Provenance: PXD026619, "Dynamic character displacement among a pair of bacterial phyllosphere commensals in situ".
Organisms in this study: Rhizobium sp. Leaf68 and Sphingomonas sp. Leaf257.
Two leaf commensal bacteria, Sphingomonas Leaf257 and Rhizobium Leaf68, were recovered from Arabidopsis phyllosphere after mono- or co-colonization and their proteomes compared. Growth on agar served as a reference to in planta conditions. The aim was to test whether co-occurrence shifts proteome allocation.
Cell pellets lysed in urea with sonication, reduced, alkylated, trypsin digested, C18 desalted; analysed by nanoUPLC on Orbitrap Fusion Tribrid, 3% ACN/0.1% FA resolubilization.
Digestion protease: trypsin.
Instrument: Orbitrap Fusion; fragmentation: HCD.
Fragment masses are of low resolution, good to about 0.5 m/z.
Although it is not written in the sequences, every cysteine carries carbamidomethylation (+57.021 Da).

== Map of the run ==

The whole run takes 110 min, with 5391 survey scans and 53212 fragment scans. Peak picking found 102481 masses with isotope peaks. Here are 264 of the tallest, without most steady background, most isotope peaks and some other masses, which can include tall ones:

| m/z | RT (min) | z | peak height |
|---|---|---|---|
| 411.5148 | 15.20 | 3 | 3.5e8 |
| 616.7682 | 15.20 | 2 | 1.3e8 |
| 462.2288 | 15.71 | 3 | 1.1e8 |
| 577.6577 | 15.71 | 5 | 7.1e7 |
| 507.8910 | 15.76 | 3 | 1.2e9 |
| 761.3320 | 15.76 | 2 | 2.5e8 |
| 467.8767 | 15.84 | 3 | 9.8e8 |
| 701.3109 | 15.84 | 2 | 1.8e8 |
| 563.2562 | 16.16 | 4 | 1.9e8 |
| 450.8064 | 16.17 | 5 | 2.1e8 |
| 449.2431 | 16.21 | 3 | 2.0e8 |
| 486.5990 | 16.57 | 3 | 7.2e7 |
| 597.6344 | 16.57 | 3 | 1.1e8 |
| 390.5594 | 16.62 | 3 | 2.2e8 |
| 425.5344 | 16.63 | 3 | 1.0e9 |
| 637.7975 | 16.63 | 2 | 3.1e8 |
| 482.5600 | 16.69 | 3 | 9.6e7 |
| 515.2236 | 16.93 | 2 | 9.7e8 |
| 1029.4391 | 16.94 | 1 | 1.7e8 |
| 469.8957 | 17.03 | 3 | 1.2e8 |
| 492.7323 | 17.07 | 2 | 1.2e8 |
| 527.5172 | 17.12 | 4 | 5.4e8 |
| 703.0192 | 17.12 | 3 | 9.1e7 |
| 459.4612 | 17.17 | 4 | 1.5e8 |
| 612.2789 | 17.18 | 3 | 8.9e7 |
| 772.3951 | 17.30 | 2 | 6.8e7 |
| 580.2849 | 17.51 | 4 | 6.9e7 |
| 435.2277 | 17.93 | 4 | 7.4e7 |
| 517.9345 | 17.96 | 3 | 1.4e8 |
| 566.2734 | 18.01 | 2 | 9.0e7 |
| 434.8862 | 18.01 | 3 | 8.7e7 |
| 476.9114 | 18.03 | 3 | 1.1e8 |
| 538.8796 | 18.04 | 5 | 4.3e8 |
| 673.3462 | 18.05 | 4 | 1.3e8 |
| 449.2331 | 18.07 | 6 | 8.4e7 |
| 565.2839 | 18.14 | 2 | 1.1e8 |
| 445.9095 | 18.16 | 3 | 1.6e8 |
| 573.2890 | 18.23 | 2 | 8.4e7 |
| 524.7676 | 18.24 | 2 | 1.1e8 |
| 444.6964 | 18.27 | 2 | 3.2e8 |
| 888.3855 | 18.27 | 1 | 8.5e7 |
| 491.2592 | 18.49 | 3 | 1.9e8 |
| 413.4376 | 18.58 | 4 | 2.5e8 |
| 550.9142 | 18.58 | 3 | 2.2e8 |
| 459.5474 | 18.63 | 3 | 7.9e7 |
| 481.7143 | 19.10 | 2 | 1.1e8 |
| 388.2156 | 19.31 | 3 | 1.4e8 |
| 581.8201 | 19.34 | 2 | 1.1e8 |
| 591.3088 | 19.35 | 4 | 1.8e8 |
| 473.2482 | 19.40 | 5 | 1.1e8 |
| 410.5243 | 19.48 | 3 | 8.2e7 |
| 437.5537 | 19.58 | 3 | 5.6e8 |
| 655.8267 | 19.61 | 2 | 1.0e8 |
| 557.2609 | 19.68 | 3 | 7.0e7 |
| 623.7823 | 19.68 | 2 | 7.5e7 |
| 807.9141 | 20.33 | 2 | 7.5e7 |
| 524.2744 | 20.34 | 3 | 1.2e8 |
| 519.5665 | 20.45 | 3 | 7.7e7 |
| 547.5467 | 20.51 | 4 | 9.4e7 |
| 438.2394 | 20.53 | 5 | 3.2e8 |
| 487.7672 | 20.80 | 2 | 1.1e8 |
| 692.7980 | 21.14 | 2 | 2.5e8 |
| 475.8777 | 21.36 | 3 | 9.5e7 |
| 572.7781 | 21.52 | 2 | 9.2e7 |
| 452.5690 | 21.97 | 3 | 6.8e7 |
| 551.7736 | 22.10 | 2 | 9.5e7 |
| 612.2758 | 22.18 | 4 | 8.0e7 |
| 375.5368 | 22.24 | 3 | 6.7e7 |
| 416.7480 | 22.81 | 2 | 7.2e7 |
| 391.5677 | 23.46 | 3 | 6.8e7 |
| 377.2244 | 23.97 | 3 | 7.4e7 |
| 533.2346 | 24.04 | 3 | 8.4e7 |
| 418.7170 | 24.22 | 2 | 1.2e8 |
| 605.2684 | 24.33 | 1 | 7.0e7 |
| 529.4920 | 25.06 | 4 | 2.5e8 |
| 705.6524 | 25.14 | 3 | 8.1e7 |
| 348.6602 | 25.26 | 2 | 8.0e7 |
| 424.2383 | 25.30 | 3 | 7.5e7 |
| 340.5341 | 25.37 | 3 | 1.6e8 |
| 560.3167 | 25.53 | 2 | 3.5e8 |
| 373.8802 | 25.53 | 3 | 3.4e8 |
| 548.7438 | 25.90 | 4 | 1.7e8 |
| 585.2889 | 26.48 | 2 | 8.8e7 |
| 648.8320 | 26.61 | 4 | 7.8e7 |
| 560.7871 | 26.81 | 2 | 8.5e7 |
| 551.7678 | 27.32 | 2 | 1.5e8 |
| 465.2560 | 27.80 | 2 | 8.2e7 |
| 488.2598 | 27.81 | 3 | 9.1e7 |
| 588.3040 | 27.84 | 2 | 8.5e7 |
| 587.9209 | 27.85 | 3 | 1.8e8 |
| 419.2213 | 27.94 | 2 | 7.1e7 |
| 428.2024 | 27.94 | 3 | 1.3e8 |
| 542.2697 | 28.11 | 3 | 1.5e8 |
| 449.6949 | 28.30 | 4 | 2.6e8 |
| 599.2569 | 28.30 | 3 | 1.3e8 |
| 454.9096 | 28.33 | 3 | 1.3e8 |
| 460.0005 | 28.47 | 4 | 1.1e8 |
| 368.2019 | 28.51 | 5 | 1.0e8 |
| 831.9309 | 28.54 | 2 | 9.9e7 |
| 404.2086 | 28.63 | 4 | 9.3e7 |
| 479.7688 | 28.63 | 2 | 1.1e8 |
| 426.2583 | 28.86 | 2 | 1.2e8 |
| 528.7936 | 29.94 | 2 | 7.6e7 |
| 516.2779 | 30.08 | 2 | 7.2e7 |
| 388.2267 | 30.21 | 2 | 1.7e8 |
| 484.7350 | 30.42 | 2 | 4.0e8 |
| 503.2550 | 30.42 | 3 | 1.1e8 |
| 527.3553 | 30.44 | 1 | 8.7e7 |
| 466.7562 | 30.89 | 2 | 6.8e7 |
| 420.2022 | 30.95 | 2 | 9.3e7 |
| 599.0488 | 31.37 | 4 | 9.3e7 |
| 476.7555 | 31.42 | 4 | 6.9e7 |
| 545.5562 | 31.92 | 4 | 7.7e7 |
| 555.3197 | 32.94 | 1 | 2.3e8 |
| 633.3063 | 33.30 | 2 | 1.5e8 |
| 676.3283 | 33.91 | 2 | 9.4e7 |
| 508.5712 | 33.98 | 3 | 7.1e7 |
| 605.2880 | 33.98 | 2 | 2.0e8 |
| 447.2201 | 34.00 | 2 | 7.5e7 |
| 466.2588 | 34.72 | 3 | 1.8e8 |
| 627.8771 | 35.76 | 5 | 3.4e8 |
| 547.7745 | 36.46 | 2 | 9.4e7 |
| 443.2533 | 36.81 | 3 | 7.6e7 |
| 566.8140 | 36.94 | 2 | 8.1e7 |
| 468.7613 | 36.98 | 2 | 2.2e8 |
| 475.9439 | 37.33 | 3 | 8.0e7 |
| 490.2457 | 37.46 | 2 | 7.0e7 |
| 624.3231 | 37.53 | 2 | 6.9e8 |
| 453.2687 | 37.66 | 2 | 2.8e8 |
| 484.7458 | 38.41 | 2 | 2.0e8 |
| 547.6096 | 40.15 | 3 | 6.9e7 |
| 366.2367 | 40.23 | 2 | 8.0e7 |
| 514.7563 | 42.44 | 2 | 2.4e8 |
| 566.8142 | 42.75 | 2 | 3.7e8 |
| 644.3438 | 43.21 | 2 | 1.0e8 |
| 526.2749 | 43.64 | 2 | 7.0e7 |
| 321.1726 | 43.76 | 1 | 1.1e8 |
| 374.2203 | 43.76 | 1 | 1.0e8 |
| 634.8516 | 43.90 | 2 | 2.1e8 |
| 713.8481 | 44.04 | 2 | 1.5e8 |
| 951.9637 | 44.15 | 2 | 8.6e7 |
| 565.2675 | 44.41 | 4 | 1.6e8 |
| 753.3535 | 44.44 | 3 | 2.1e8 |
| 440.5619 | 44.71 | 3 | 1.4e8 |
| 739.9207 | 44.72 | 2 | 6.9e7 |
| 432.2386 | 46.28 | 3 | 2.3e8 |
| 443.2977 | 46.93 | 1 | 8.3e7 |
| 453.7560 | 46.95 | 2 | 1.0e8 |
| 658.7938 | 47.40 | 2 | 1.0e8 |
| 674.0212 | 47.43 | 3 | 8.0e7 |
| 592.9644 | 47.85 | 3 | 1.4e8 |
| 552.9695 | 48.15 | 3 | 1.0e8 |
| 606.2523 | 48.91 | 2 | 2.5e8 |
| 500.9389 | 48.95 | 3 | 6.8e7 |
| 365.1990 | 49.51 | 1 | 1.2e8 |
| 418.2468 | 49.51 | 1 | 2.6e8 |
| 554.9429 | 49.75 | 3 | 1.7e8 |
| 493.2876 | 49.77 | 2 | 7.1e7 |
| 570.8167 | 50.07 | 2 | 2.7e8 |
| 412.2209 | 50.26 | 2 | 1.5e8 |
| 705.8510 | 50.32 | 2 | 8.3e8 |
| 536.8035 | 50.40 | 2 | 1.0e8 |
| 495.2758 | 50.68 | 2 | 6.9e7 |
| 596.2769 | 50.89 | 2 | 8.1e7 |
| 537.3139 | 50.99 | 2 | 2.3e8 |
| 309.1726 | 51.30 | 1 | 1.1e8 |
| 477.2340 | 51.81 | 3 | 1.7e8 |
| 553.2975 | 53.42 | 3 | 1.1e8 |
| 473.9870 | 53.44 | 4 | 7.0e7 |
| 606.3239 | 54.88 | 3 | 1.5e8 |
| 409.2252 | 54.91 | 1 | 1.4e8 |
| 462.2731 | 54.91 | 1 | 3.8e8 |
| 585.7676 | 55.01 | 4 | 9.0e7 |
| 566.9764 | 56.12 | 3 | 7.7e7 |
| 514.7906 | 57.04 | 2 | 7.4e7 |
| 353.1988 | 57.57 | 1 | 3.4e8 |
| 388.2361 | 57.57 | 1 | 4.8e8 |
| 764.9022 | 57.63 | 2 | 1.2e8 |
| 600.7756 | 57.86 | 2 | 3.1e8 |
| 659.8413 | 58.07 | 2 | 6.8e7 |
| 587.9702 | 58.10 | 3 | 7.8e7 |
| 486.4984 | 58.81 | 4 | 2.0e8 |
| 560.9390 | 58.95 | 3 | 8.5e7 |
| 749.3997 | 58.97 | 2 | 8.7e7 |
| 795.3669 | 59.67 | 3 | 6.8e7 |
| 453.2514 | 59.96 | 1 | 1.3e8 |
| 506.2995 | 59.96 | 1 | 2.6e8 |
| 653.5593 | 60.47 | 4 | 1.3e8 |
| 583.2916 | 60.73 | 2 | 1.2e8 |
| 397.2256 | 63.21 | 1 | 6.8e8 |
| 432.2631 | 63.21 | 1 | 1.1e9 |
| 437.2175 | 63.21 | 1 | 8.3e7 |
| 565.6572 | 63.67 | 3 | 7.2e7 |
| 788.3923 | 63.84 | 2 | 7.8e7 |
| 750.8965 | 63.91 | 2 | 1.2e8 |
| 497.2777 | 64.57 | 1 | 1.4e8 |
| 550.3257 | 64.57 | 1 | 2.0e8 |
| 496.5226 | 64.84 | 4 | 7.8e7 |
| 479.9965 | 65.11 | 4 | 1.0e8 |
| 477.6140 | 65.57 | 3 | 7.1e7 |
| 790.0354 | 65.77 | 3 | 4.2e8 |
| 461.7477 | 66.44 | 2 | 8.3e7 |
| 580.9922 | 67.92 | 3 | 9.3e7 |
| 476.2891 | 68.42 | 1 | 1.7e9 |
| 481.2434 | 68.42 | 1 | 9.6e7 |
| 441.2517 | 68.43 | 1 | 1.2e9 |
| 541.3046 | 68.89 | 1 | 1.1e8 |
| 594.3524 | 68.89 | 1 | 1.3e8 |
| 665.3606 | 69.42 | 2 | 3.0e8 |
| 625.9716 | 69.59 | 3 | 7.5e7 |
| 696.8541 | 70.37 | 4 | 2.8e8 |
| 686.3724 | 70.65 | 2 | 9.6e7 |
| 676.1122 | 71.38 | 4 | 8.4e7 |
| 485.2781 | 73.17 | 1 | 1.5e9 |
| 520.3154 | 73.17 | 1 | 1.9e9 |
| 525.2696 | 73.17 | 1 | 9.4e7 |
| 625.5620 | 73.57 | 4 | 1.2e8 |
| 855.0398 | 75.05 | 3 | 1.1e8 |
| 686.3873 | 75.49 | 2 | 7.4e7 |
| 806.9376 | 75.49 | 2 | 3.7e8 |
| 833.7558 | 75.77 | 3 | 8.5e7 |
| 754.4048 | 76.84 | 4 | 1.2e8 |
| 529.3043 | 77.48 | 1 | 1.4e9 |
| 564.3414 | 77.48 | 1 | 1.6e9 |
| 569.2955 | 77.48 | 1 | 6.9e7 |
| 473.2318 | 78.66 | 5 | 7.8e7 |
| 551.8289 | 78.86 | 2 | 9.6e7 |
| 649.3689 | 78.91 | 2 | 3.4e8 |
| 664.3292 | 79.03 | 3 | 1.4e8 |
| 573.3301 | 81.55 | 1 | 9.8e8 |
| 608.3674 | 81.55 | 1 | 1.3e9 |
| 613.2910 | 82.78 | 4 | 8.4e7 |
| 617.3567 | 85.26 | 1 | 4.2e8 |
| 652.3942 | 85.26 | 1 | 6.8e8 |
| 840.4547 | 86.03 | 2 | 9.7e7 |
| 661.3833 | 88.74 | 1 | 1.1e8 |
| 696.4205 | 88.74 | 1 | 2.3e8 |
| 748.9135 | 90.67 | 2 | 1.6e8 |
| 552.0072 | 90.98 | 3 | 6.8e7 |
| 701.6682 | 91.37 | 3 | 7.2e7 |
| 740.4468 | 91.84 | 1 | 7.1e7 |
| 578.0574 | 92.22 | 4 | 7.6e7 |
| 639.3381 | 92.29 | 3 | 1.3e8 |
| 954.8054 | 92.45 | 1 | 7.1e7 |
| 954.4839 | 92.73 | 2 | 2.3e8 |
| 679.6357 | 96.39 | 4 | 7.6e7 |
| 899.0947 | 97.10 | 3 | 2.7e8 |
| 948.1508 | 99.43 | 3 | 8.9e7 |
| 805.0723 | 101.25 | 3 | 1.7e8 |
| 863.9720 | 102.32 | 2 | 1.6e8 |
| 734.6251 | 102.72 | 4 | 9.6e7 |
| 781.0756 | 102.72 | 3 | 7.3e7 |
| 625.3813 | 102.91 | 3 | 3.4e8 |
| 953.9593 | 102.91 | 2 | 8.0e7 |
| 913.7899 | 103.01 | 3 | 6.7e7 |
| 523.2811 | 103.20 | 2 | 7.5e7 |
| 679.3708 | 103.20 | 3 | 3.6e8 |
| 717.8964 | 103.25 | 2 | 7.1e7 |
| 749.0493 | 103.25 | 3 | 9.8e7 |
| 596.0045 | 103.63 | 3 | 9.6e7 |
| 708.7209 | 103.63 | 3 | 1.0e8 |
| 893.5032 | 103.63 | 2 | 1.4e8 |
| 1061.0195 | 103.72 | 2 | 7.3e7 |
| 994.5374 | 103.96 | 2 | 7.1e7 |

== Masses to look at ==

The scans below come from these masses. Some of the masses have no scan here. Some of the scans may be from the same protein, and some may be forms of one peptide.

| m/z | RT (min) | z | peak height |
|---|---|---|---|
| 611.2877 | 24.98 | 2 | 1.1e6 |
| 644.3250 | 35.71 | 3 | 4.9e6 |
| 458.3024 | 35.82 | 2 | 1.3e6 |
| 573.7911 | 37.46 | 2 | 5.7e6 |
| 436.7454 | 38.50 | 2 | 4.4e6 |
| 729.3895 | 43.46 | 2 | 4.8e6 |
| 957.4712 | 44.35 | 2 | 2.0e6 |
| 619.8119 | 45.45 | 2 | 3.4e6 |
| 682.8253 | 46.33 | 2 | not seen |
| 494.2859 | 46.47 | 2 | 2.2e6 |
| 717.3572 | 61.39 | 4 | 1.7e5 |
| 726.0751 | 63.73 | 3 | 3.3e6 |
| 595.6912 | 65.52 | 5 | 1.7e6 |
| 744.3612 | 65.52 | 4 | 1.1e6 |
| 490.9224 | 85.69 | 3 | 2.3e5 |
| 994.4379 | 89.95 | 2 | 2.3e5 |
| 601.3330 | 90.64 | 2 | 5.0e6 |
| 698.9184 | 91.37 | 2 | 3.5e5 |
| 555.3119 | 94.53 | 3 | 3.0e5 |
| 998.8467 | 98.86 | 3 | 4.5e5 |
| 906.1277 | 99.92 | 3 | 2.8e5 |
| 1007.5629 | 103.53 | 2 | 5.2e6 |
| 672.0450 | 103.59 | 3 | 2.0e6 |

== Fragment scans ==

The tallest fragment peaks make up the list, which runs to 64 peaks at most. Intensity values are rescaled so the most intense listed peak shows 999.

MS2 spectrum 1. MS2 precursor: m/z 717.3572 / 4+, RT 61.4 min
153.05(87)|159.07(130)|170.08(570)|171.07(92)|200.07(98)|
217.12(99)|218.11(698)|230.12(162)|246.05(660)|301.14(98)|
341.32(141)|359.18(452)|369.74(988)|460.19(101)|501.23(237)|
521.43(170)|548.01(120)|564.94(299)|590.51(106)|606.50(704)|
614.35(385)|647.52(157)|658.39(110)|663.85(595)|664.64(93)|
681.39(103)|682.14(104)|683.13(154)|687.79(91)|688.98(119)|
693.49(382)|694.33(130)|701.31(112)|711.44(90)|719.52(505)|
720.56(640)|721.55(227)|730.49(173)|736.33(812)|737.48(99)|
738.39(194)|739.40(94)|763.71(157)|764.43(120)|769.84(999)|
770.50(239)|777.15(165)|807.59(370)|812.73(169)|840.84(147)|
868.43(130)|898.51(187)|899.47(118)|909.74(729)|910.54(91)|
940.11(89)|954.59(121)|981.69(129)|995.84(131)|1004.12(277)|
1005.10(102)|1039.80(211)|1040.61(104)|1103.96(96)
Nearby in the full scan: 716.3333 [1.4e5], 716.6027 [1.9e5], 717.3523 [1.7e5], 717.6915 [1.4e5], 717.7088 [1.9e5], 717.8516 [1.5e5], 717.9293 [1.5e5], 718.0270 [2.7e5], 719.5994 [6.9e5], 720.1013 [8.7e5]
Best match: unassigned

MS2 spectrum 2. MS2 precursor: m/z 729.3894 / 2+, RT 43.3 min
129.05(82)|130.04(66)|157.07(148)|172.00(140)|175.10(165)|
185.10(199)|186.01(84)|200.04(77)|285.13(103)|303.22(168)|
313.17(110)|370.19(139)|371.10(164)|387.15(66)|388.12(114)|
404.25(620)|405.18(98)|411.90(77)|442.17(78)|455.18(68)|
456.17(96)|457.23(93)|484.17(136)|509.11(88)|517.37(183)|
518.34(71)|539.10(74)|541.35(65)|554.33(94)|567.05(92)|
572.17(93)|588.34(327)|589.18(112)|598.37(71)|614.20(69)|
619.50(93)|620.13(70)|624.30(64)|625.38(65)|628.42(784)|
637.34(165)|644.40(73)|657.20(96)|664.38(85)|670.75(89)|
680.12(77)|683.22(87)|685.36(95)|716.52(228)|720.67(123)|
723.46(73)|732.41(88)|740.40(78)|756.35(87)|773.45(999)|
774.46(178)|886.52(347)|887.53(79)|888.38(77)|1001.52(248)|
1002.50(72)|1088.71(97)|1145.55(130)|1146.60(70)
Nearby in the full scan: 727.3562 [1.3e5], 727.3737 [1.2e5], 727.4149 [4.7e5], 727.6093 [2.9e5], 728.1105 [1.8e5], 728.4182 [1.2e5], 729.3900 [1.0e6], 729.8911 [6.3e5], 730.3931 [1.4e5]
Best match: LAQGSDLGQAITQR, probability 0.99
Peak labels:
mz,ion
773.45,y7
628.42,y12-H2O++
404.25,y3
886.52,y8
588.34,y5
1001.52,y9
716.52,y6
185.10,b2
517.37,y4
774.46,y7 iso1
303.22,y2
637.34,y12++
175.10,y1
157.07,a2 or y1-H2O
370.19,b4
1145.55,y11
720.67,precursor-H2O++
589.18,y5 iso1
313.17,b3
285.13,a3 or y2-H2O
405.18,y3 iso1
685.36,b7
554.33,b6-H2O
572.17,b6
457.23,b5
756.35,y7-NH3
887.53,y8 iso1
1002.50,y9 iso1
518.34,y4 iso1
1146.60,y11 iso1

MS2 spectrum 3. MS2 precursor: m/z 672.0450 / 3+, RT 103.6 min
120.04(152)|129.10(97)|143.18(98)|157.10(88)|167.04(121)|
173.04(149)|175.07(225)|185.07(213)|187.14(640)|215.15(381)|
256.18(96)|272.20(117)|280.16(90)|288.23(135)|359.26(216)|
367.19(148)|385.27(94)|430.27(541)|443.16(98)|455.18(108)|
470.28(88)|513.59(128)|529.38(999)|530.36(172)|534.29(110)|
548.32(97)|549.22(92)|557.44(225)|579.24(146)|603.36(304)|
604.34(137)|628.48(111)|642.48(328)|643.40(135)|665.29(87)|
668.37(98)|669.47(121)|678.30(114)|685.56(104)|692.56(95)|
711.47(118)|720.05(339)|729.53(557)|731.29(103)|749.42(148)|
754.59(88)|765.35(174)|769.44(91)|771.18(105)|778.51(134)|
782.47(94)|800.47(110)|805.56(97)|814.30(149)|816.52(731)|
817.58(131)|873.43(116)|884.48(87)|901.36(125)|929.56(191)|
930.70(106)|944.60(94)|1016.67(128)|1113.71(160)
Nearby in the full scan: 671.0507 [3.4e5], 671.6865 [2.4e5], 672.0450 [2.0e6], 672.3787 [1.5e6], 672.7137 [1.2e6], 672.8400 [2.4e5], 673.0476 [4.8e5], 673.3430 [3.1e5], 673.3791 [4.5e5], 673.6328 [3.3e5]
Best match: TILDNATATPSLSSLVAAIR, probability 0.99
Peak labels:
mz,ion
529.38,y5
816.52,y8
187.14,a2
729.53,y7
430.27,y4
215.15,b2
642.48,y6
557.44,y11++ or b5
175.07,y1
359.26,y3
929.56,y9
530.36,y5 iso1
1113.71,y11
288.23,y2
817.58,y8 iso1
1016.67,y10
711.47,y7-H2O or b7-H2O
628.48,b6
800.47,b8
534.29,b11-H2O++
930.70,y9 iso1
782.47,b8-H2O
157.10,y1-H2O
884.48,b9-NH3

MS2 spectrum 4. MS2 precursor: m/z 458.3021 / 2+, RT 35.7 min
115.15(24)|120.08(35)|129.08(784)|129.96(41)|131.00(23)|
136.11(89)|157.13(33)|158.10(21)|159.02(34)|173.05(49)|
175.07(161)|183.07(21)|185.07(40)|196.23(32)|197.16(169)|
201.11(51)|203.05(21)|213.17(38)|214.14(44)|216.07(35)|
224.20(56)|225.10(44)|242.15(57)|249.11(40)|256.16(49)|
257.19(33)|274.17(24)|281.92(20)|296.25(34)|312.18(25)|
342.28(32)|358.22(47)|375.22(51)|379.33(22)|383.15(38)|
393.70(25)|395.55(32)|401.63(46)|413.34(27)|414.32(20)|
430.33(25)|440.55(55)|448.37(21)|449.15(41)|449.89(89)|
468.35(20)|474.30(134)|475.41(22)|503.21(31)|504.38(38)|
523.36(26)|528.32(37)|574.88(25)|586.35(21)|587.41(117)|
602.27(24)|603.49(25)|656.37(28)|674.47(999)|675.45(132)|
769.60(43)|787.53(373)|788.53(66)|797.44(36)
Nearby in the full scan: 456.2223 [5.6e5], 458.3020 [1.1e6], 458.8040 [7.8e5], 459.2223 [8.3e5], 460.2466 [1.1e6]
Best match: KISIVTVR, probability 0.99
Peak labels:
mz,ion
674.47,y6
787.53,y7
175.07,y1
474.30,y4
675.45,y6 iso1
587.41,y5
788.53,y7 iso1
242.15,b2
224.20,b2-H2O
375.22,y3
256.16,y2-H2O
358.22,y3-NH3
214.14,a2
157.13,y1-H2O
656.37,y6-H2O
523.36,b5-H2O
312.18,b3-NH3
274.17,y2
475.41,y4 iso1

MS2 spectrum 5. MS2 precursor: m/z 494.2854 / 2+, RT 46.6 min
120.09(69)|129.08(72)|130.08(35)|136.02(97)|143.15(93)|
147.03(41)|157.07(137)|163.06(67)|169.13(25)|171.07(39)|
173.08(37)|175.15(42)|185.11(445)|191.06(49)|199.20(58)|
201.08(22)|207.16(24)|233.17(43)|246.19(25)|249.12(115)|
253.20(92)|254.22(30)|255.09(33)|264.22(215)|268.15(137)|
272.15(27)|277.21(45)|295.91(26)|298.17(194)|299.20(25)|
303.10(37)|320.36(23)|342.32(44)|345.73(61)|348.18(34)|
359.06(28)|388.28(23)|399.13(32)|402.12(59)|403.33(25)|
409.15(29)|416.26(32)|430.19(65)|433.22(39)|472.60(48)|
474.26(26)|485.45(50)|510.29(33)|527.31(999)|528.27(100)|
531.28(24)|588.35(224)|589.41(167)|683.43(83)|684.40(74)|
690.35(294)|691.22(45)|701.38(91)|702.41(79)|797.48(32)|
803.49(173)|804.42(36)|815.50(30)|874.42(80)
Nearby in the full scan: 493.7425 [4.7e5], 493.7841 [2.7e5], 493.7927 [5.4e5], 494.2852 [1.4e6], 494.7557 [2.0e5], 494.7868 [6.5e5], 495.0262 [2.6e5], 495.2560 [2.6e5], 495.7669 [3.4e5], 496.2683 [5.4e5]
Best match: IALYPASPR, probability 0.99
Peak labels:
mz,ion
527.31,y5
185.11,b2
690.35,y6
264.22,y5++
298.17,b3
803.49,y7
157.07,a2 or y1-H2O
528.27,y5 iso1
136.02,imm Y
874.42,y8
430.19,y4
691.22,y6 iso1
175.15,y1
433.22,a4
804.42,y7 iso1
510.29,y5-NH3
272.15,y2

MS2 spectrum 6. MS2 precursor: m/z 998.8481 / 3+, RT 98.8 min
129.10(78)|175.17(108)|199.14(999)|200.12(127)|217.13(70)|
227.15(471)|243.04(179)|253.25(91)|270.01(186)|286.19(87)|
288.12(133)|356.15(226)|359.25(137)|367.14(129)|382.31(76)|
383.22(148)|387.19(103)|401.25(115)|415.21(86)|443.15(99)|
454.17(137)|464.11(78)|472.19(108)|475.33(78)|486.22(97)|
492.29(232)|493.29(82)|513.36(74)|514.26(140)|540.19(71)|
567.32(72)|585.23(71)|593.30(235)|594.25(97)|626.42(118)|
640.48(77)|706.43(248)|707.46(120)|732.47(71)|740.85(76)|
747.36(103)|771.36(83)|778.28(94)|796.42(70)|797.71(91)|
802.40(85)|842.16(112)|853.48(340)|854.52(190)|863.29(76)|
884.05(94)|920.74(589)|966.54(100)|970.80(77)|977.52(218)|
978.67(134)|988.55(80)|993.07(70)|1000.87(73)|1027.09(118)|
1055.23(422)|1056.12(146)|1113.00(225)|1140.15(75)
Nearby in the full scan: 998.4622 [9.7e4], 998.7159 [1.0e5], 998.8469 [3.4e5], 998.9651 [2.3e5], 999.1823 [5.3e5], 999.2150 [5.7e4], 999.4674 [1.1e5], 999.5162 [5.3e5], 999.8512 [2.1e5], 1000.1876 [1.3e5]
Best match: LIESAAGEDGVIRPFEGDTAIFITPGYR, probability 0.99
Peak labels:
mz,ion
199.14,a2
920.74,y16++
227.15,b2
1055.23,y19++
853.48,y7
706.43,y6
593.30,y5
492.29,y4
356.15,b3
1113.00,y20++
854.52,y7 iso1
514.26,b5
707.46,y6 iso1
175.17,y1
966.54,y8
443.15,b4
594.25,y5 iso1
778.28,b15++
415.21,a4
771.36,b8
493.29,y4 iso1
567.32,b6-H2O
585.23,b6
993.07,precursor-H2O+++

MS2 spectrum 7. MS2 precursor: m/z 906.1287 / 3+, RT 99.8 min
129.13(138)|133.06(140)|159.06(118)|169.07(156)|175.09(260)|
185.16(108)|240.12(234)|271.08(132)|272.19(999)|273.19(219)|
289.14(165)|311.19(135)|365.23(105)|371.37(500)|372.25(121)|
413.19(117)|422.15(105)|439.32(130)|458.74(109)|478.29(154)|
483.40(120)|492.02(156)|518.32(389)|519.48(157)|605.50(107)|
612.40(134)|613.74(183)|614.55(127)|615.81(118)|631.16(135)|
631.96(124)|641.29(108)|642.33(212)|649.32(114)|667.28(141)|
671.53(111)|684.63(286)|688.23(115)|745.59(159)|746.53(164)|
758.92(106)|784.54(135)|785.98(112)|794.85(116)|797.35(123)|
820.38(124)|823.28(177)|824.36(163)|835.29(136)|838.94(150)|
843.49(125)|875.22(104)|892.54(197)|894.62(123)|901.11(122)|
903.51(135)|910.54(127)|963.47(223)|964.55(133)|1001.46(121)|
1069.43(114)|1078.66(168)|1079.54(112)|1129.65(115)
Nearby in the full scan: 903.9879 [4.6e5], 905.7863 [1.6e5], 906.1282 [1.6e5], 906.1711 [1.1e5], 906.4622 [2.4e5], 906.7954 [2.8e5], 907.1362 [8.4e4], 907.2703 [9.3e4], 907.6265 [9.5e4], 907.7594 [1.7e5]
Best match: GAVHIYSLCQPAAAQADAFNIFVPR, probability 0.99
Peak labels:
mz,ion
272.19,y2
371.37,y3
518.32,y4
175.09,y1
963.47,y8
892.54,y7
1078.66,y9
745.59,y6
519.48,y4 iso1
478.29,b5
129.13,b2
784.54,b15++
964.55,y8 iso1
1001.46,b9
372.25,y3 iso1
1129.65,b10
649.32,b12++
1079.54,y9 iso1
641.29,b6
365.23,b4

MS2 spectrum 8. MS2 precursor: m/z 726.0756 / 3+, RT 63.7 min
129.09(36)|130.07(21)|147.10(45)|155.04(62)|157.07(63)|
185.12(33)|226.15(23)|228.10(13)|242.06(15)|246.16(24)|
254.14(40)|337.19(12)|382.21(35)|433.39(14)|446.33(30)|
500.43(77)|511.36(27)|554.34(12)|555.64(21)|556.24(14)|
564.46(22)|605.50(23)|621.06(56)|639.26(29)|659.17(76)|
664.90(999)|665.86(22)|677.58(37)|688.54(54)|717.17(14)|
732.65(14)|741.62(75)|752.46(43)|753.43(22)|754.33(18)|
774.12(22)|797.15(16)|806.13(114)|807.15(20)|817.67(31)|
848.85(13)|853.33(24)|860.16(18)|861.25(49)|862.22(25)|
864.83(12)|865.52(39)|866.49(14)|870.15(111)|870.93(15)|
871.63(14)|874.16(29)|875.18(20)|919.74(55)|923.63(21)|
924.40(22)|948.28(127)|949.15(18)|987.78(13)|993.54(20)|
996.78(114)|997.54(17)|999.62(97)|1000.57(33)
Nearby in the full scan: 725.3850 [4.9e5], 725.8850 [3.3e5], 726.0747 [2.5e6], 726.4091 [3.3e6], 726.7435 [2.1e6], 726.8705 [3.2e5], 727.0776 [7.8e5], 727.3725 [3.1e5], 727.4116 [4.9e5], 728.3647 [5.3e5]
Best match: unassigned

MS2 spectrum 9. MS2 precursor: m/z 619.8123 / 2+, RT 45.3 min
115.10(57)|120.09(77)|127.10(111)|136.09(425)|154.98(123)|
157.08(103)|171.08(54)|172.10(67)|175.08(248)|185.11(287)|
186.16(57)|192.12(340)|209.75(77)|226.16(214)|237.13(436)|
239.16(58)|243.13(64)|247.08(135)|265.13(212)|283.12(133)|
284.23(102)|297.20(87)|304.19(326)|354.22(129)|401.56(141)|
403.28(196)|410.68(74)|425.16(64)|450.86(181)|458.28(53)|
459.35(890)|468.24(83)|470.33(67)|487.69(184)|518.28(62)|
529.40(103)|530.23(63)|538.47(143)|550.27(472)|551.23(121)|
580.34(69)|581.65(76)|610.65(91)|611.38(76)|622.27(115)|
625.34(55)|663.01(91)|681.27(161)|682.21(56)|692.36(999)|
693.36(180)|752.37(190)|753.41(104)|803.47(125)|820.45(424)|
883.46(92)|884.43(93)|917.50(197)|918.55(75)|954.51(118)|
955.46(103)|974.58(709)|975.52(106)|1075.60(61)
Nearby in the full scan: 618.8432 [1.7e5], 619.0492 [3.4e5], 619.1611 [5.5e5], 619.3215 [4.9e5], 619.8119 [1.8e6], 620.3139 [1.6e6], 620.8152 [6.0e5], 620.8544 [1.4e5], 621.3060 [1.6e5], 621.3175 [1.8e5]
Best match: YTGPQAAFVER, probability 0.99
Peak labels:
mz,ion
692.36,y6
459.35,y8++
974.58,y9
550.27,y4
237.13,a2
820.45,y7
304.19,y2
175.08,y1
265.13,b2
917.50,y8
403.28,y3
487.69,y9++
693.36,y6 iso1
538.47,y10++
247.08,b2-H2O
551.23,y4 iso1
975.52,y9 iso1
157.08,y1-H2O
529.40,y10-H2O++ or b5-H2O
610.65,precursor-H2O++
120.09,imm F
410.68,y7++
1075.60,y10

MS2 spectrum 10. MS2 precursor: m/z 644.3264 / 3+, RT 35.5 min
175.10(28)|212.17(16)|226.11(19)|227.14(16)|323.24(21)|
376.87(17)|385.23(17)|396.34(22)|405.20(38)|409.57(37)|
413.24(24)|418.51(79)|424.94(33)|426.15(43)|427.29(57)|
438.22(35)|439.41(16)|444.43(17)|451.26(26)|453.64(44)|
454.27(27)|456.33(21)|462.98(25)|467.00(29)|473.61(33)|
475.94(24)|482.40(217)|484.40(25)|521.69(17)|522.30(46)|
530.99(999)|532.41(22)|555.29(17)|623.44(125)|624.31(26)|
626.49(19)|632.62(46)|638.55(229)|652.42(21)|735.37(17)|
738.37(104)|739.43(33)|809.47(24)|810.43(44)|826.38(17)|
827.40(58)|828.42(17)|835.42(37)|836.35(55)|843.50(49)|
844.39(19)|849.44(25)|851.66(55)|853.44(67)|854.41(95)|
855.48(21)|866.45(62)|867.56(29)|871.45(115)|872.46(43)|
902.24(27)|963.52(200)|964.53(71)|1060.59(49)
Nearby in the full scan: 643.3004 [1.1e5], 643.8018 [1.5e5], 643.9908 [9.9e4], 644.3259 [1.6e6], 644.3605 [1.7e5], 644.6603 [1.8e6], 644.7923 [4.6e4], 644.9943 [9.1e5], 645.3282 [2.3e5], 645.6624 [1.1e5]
Best match: QTGRPETTPPQDTAYLR, probability 0.99
Peak labels:
mz,ion
530.99,y9++
638.55,precursor-H2O+++
482.40,y8++
963.52,y8
623.44,y5
871.45,b8
738.37,y6
854.41,b8-NH3
964.53,y8 iso1
853.44,b8-H2O
866.45,y7
851.66,y15++
1060.59,y9
872.46,b8 iso1
739.43,y6 iso1
867.56,y7 iso1
175.10,y1
624.31,y5 iso1
451.26,y3
849.44,y7-NH3
652.42,b6-NH3
855.48,b8-NH3 iso1

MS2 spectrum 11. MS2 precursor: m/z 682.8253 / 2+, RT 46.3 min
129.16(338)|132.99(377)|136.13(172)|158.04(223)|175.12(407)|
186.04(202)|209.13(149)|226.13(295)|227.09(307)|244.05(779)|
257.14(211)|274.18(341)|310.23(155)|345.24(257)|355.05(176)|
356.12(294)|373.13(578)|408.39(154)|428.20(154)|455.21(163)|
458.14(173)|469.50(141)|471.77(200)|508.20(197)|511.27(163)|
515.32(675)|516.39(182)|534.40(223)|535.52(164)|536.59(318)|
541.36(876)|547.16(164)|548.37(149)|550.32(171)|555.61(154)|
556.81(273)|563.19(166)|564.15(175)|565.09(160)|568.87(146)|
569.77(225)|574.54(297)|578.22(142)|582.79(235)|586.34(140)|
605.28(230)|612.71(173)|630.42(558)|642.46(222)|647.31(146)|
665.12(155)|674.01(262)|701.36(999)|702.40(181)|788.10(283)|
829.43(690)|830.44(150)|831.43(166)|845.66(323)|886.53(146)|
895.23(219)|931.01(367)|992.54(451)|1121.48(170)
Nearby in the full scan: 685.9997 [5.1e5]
Best match: DQEYQADGLGIR, probability 0.99
Peak labels:
mz,ion
701.36,y7
244.05,b2
829.43,y8
515.32,y5
373.13,b3
630.42,y6
992.54,y9
175.12,y1
227.09,b2-NH3
226.13,b2-H2O
356.12,b3-NH3
674.01,precursor-H2O++
345.24,y3
158.04,y1-NH3
508.20,a4
516.39,y5 iso1
702.40,y7 iso1
355.05,b3-H2O
136.13,imm Y
1121.48,y10
830.44,y8 iso1
647.31,b5-NH3

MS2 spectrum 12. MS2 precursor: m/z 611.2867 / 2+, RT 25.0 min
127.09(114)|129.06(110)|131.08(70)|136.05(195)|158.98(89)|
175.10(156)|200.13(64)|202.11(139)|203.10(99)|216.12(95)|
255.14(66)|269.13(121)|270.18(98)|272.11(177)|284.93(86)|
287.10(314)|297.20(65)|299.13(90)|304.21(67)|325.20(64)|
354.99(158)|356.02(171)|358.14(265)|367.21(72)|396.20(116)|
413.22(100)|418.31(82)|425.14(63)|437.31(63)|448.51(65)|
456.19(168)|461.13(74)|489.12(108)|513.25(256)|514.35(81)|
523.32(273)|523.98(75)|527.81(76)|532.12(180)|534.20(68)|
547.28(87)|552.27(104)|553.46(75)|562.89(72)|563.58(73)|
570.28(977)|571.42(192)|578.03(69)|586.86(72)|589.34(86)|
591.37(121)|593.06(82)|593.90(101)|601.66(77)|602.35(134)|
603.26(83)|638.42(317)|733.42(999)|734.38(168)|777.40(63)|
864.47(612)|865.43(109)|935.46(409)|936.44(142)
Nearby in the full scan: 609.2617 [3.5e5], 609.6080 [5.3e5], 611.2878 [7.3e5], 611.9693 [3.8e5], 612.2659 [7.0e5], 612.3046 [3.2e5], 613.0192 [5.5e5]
Best match: ASQAMYGGPSPR, probability 0.99
Peak labels:
mz,ion
733.42,y7
570.28,y6
864.47,y8
935.46,y9
287.10,b3
358.14,b4
513.25,y5
136.05,imm Y
571.42,y6 iso1
272.11,y2
734.38,y7 iso1
456.19,y4
175.10,y1
936.44,y9 iso1
602.35,precursor-H2O++
269.13,b3-H2O
865.43,y8 iso1
489.12,b5
552.27,y6-H2O
158.98,b2
514.35,y5 iso1
461.13,a5
367.21,y7++
131.08,a2
255.14,y2-NH3

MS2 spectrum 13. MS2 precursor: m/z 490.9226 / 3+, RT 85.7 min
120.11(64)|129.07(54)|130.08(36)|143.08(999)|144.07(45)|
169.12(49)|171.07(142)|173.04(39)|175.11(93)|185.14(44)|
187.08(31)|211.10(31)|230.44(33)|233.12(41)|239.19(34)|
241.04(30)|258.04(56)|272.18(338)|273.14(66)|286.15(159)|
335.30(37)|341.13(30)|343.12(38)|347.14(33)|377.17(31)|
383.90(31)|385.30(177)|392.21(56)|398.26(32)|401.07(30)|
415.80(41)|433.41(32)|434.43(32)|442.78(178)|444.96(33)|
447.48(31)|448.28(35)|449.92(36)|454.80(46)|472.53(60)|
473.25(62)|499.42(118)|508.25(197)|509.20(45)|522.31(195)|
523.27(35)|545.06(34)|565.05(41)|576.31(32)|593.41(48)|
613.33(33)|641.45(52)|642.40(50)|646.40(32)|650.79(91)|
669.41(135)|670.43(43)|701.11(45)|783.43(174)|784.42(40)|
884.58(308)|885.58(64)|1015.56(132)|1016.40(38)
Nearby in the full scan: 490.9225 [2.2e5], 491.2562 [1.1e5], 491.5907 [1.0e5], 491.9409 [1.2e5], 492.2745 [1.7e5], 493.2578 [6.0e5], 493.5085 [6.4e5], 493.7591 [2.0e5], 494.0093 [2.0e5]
Best match: GIDGLMTNFHLPR, probability 0.99
Peak labels:
mz,ion
143.08,a2
272.18,y2
884.58,y7
508.25,y8++
522.31,y4
442.78,y7++
385.30,y3
783.43,y6
286.15,b3
171.07,b2
669.41,y5
1015.56,y8
499.42,y8-H2O++
175.11,y1
650.79,y11++
885.58,y7 iso1
120.11,imm F
392.21,y6++
593.41,y10++
1016.40,y8 iso1
343.12,b4
523.27,y4 iso1

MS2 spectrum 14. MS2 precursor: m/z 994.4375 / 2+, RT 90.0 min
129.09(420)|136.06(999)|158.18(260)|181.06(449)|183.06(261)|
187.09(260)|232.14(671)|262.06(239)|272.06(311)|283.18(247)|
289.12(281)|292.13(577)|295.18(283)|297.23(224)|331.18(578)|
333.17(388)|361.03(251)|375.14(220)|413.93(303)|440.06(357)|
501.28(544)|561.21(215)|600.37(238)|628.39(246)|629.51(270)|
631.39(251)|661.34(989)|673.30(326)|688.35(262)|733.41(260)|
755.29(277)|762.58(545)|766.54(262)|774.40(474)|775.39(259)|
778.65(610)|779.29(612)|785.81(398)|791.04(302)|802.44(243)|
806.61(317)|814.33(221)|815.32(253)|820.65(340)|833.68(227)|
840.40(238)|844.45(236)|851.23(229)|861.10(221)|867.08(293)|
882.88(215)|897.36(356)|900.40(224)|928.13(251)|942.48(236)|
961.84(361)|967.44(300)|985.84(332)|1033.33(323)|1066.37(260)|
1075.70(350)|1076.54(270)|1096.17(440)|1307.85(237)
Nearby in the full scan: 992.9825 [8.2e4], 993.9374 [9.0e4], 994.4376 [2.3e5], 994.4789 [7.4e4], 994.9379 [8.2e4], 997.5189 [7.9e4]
Best match: YQTCQCADWLCGLVGR picked at isotope +1, probability 0.90
Peak labels:
mz,ion
661.34,y6
232.14,y2
331.18,y3
292.13,b2
501.28,y5
774.40,y7
1075.70,y9
1076.54,y9 iso1
158.18,y1-NH3
775.39,y7 iso1
942.48,y8-H2O
375.14,b3-H2O

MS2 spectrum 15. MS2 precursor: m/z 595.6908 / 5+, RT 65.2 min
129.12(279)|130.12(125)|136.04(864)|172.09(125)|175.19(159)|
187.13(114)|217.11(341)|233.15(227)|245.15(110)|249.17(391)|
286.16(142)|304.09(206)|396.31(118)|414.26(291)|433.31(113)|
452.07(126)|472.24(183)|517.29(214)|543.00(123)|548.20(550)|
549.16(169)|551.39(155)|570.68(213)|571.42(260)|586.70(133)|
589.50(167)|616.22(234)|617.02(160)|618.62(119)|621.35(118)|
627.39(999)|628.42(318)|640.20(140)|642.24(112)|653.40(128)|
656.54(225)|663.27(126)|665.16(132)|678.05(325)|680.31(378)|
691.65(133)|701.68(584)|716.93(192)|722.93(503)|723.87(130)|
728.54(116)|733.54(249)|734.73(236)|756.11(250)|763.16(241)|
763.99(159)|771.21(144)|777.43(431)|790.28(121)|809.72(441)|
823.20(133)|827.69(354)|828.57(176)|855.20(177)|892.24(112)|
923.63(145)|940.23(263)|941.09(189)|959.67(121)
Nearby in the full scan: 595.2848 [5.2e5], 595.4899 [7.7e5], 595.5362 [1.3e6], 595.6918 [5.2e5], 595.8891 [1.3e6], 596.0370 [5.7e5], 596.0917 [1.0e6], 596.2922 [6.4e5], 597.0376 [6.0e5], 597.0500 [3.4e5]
Best match: MLDGMPYGDDPKEGIVDGQTFRHPGLK picked at isotope +1, probability 0.98
Peak labels:
mz,ion
627.39,y17+++ or b6-H2O
136.04,imm Y
548.20,b5
722.93,y20+++
809.72,y22+++
777.43,y21+++
827.69,y15++
217.11,a2
678.05,y12++
414.26,y4
129.12,y1-H2O
940.23,y17++
763.16,y14++
549.16,b5 iso1
551.39,y5
790.28,b7-H2O
245.15,b2

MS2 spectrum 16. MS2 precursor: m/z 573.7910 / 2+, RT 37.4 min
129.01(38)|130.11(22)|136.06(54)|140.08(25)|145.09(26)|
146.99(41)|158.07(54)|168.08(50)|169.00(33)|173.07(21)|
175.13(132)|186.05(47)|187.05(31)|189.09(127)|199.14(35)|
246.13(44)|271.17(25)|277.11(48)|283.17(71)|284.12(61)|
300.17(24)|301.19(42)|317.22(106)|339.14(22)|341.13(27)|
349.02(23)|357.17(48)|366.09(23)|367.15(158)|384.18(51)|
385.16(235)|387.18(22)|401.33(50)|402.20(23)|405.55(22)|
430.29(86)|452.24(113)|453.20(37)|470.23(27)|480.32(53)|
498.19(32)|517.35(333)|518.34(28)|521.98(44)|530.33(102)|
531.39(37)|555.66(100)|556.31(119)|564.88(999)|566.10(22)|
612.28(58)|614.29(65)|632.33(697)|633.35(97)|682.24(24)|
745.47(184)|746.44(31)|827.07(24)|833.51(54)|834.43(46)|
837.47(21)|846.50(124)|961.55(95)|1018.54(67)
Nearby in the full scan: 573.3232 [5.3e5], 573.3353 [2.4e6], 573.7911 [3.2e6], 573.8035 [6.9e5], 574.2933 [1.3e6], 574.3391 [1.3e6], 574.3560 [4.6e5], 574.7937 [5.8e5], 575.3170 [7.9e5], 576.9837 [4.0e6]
Best match: QGDTIDSLAAR, probability 0.99
Peak labels:
mz,ion
564.88,precursor-H2O++
632.33,y6
517.35,y5
385.16,b4-NH3
745.47,y7
175.13,y1
846.50,y8
317.22,y3
633.35,y6 iso1
961.55,y9
430.29,y4
283.17,b3-H2O
1018.54,y10
614.29,y6-H2O
612.28,b6-H2O
384.18,b4-H2O
168.08,b2-H2O
186.05,b2
246.13,y2
301.19,b3
498.19,b5-NH3
746.44,y7 iso1
518.34,y5 iso1
300.17,y3-NH3
402.20,b4

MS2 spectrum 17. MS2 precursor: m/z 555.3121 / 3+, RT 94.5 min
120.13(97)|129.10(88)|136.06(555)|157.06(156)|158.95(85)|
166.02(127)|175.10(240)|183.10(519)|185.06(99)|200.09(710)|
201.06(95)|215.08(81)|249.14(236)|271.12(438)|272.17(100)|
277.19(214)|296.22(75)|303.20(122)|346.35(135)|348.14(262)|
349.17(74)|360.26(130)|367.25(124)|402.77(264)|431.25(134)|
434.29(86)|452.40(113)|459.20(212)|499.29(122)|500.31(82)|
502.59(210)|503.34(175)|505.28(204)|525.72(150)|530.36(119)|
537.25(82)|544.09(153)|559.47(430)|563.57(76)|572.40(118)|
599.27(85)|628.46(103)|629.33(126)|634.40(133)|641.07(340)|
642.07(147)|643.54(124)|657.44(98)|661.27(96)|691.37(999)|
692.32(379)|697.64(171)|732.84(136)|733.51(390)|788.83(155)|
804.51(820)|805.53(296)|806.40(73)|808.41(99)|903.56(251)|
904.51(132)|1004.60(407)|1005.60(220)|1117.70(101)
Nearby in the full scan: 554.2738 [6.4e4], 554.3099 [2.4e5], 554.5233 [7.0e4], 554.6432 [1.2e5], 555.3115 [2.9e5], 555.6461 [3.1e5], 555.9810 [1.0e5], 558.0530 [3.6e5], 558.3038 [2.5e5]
Best match: AQALYLTVLGEAMKR, probability 0.99
Peak labels:
mz,ion
691.37,y6
804.51,y7
200.09,b2
136.06,imm Y
183.10,b2-NH3
271.12,b3
559.47,y10++
1004.60,y9
692.32,y6 iso1
641.07,y11++
805.53,y7 iso1
402.77,y7++
903.56,y8
175.10,y1
1005.60,y9 iso1
505.28,y4
697.64,y12++
157.06,y1-H2O
732.84,y13++
346.35,y6++
634.40,y5
904.51,y8 iso1
303.20,y2
452.40,y8++
1117.70,y10
434.29,y3

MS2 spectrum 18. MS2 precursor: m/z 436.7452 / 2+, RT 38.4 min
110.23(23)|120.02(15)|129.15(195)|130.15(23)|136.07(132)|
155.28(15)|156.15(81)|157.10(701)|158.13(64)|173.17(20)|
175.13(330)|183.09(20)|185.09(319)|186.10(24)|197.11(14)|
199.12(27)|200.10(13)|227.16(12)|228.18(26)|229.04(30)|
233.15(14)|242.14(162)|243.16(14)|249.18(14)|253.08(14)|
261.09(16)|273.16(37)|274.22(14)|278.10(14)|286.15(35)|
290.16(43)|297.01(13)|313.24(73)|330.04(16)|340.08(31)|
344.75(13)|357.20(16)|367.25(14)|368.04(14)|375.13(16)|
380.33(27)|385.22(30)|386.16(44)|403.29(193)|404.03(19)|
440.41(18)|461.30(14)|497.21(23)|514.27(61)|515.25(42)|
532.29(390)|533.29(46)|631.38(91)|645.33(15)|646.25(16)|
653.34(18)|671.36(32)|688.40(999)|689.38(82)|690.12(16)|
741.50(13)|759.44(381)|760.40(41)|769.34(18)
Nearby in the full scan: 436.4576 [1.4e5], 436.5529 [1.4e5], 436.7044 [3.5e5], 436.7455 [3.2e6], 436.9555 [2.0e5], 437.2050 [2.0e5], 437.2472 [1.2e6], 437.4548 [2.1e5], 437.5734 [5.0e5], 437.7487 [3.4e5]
Best match: LAGVELDR, probability 0.90
Peak labels:
mz,ion
688.40,y6
157.10,a2 or y1-H2O
532.29,y4
759.44,y7
175.13,y1
185.09,b2
403.29,y3
242.14,b3
631.38,y5
689.38,y6 iso1
313.24,a4
514.27,y4-H2O
533.29,y4 iso1
386.16,y3-NH3
290.16,y2
760.40,y7 iso1
273.16,y2-NH3
671.36,y6-NH3
385.22,y3-H2O
380.33,y7++

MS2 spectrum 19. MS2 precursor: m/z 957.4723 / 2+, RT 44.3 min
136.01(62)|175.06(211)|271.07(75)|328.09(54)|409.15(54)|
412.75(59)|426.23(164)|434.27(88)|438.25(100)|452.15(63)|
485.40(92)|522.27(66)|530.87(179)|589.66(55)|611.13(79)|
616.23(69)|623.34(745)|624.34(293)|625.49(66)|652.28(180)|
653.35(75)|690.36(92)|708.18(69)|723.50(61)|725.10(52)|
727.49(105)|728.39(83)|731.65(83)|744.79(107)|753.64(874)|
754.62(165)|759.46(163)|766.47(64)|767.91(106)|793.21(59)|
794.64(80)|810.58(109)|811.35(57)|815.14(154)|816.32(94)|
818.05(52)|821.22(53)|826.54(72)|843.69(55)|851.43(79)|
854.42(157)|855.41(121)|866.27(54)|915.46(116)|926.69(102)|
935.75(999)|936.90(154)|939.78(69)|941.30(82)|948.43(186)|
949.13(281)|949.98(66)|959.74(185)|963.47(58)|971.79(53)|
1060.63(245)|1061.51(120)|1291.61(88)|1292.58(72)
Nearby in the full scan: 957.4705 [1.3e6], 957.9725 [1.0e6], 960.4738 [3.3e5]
Relative to scan 10, the neutral mass is about 17.03 Da lighter. Recurring here: scan 10's y1, y5, y8, y9, y9++ and y15++. Shifted by that mass: that scan's b8 to 854.42.
Best match: (-17.03)-QTGRPETTPPQDTAYLR, probability 0.99
Peak labels:
mz,ion
623.34,y5
1060.63,y9
175.06,y1
948.43,precursor-H2O++
652.28,b6
530.87,y9++
426.23,b4
854.42,b8
1061.51,y9 iso1
744.79,y13++
434.27,y3-NH3
1291.61,b12
851.43,y15++
653.35,b6 iso1
1292.58,b12 iso1
522.27,y4
136.01,imm Y
963.47,y8
409.15,b4-NH3

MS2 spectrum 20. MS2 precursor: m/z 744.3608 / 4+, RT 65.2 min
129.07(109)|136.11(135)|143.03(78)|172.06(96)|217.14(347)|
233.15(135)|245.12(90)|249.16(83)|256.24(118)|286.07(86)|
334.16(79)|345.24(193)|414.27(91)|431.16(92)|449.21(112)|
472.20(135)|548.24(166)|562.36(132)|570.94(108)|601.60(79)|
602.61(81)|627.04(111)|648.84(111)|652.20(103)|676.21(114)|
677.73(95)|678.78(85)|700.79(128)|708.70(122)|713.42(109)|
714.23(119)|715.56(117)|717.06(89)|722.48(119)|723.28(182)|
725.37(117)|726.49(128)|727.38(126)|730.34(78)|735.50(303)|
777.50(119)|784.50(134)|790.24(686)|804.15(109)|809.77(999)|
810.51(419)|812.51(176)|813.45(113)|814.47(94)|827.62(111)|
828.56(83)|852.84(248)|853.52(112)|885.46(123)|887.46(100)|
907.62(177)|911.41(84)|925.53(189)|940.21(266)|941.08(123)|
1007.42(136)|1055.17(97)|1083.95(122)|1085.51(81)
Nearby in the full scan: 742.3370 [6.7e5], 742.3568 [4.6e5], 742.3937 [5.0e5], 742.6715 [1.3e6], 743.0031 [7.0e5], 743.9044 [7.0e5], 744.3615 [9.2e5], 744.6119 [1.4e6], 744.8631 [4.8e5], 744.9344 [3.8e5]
Best match: AAIYGMPYDQWKAEHQAEATPEQLAR, probability 0.65 / MLDGMPYGDDPKEGIVDGQTFRHPGLK picked at isotope +1, probability 0.05
Different peptides fit this precursor.
Peak labels, assuming the first:
mz,ion
790.24,y20+++
136.11,imm Y
885.46,y8
256.24,b3
713.42,y6
1085.51,y10
143.03,b2

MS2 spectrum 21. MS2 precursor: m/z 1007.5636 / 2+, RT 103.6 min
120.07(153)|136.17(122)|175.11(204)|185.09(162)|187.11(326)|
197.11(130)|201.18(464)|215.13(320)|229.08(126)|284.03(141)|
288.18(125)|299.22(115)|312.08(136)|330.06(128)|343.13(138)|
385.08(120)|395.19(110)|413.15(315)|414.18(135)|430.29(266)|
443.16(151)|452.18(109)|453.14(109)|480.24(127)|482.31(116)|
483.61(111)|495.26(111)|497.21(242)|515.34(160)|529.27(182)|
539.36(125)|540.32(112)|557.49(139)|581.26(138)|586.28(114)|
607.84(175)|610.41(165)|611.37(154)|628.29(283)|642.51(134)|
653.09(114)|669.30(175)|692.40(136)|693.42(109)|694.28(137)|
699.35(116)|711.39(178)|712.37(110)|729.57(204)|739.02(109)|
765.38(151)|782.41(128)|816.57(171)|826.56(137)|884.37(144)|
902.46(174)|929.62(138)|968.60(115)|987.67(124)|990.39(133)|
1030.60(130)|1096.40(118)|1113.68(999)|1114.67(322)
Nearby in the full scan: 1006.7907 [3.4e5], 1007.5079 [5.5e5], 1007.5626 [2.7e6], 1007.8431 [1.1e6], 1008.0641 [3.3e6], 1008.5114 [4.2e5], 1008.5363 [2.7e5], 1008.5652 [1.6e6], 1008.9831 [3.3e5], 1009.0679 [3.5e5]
The same neutral mass as scan 3, in a different charge state and at about the same time. The peaks in common include scan 3's b6, y1, y2, y4, y6, y8, y9 and y11.
Best match: TILDNATATPSLSSLVAAIR, probability 0.99
Peak labels:
mz,ion
1113.68,y11
187.11,a2
1114.67,y11 iso1
215.13,b2
628.29,b6
430.29,y4
175.11,y1
529.27,y5 or a5
711.39,b7-H2O or y7-H2O
607.84,y12++
816.57,y8
610.41,b6-H2O
443.16,b4
884.37,b9-NH3
557.49,b5 or y11++
929.62,y9
642.51,y6
197.11,b2-H2O
782.41,b8-H2O
539.36,b5-H2O
288.18,y2

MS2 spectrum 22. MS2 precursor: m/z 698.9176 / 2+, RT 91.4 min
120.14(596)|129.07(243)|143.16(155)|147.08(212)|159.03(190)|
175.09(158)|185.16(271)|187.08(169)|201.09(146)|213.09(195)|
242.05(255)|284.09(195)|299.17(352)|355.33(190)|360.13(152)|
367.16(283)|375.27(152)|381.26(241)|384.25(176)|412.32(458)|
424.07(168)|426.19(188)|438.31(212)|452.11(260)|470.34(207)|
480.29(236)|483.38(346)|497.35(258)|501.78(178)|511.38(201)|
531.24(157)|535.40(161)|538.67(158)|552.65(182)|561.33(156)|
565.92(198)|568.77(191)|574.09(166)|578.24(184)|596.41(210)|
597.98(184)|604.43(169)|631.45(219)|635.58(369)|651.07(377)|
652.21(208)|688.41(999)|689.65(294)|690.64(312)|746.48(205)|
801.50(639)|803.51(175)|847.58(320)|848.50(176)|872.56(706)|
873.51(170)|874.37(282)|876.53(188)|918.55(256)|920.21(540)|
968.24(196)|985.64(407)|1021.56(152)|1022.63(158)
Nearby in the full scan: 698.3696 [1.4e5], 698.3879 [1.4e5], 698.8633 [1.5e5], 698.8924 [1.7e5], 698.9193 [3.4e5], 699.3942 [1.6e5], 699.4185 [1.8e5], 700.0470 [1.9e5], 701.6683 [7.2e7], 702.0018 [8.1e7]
Best match: IGAGLLALGAISAGGR, probability 0.99
Peak labels:
mz,ion
688.41,y8
872.56,y10
801.50,y9
412.32,b5
985.64,y11
299.17,b4
497.35,a6
242.05,b3
631.45,y7
596.41,b7
384.25,a5
873.51,y10 iso1
175.09,y1
143.16,a2
360.13,y4

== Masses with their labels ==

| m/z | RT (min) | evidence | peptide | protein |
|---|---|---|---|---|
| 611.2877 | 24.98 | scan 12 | ASQAMYGGPSPR | DUF3800 domain-containing protein (A0ABX1URN0) |
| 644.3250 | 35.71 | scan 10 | QTGRPETTPPQDTAYLR | M48 family metalloprotease (A0ABU5LQT5) |
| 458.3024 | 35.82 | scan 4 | KISIVTVR | M48 family metalloprotease (A0ABU5LQT5) |
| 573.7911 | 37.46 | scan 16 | QGDTIDSLAAR | a variant or close relative of M48 family metalloprotease (A0ABU5LQT5) |
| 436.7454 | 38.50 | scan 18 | LAGVELDR | - |
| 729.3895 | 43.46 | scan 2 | LAQGSDLGQAITQR | M48 family metalloprotease (A0ABU5LQT5) |
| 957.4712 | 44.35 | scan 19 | (-17.03)-QTGRPETTPPQDTAYLR | M48 family metalloprotease (A0ABU5LQT5) |
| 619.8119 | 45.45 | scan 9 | YTGPQAAFVER | M48 family metalloprotease (A0ABU5LQT5) |
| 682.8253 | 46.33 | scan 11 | DQEYQADGLGIR | M48 family metalloprotease (A0ABU5LQT5) |
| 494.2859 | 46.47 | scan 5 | IALYPASPR | queA |
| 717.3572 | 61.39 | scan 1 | unknown | - |
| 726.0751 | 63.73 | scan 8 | unknown | - |
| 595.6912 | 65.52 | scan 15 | MLDGMPYGDDPKEGIVDGQTFRHPGLK picked at isotope +1 | M48 family metalloprotease (A0ABU5LQT5) |
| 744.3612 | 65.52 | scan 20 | AAIYGMPYDQWKAEHQAEATPEQLAR (uncertain) | - |
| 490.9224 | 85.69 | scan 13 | GIDGLMTNFHLPR | queA |
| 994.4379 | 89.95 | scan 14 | YQTCQCADWLCGLVGR picked at isotope +1 | DUF3800 domain-containing protein (A0ABX1URN0) |
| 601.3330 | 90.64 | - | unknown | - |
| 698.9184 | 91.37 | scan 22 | IGAGLLALGAISAGGR | GH25 family lysozyme (A0ABU5LQ37) |
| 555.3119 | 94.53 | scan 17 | AQALYLTVLGEAMKR | DUF3800 domain-containing protein (A0ABX1URN0) |
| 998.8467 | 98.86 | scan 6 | LIESAAGEDGVIRPFEGDTAIFITPGYR | queA |
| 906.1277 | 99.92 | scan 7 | GAVHIYSLCQPAAAQADAFNIFVPR | GH25 family lysozyme (A0ABU5LQ37) |
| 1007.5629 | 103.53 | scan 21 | TILDNATATPSLSSLVAAIR | Fasciclin domain-containing protein (A0ABU5LLB5) |
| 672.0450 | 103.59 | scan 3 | TILDNATATPSLSSLVAAIR | Fasciclin domain-containing protein (A0ABU5LLB5) |

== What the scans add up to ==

- Scans 2, 4, 9, 10, 11, 15, 16 and 19: 7 peptides of M48 family metalloprotease (N4G62_09435, A0ABU5LQT5, Sphingomonas sanguinis) or of its close relatives.
- Scans 5, 6 and 13: 3 peptides of S-adenosylmethionine:tRNA ribosyltransferase-isomerase (queA, A0A7Y7UQS9, Sphingomonas sanguinis). These scans cover residues 15-23, 258-285 and 288-300 of its 345 residues.
- Scans 7 and 22: 2 peptides of GH25 family lysozyme (N4G62_08340, A0ABU5LQ37, Sphingomonas sanguinis). These scans cover residues 7-22 and 92-116 of its 224 residues.
- Scans 12, 14 and 17: 3 peptides of DUF3800 domain-containing protein (HKX05_20855, A0ABX1URN0, Sphingomonas sanguinis). These scans cover residues 124-138, 167-178 and 193-208 of its 277 residues.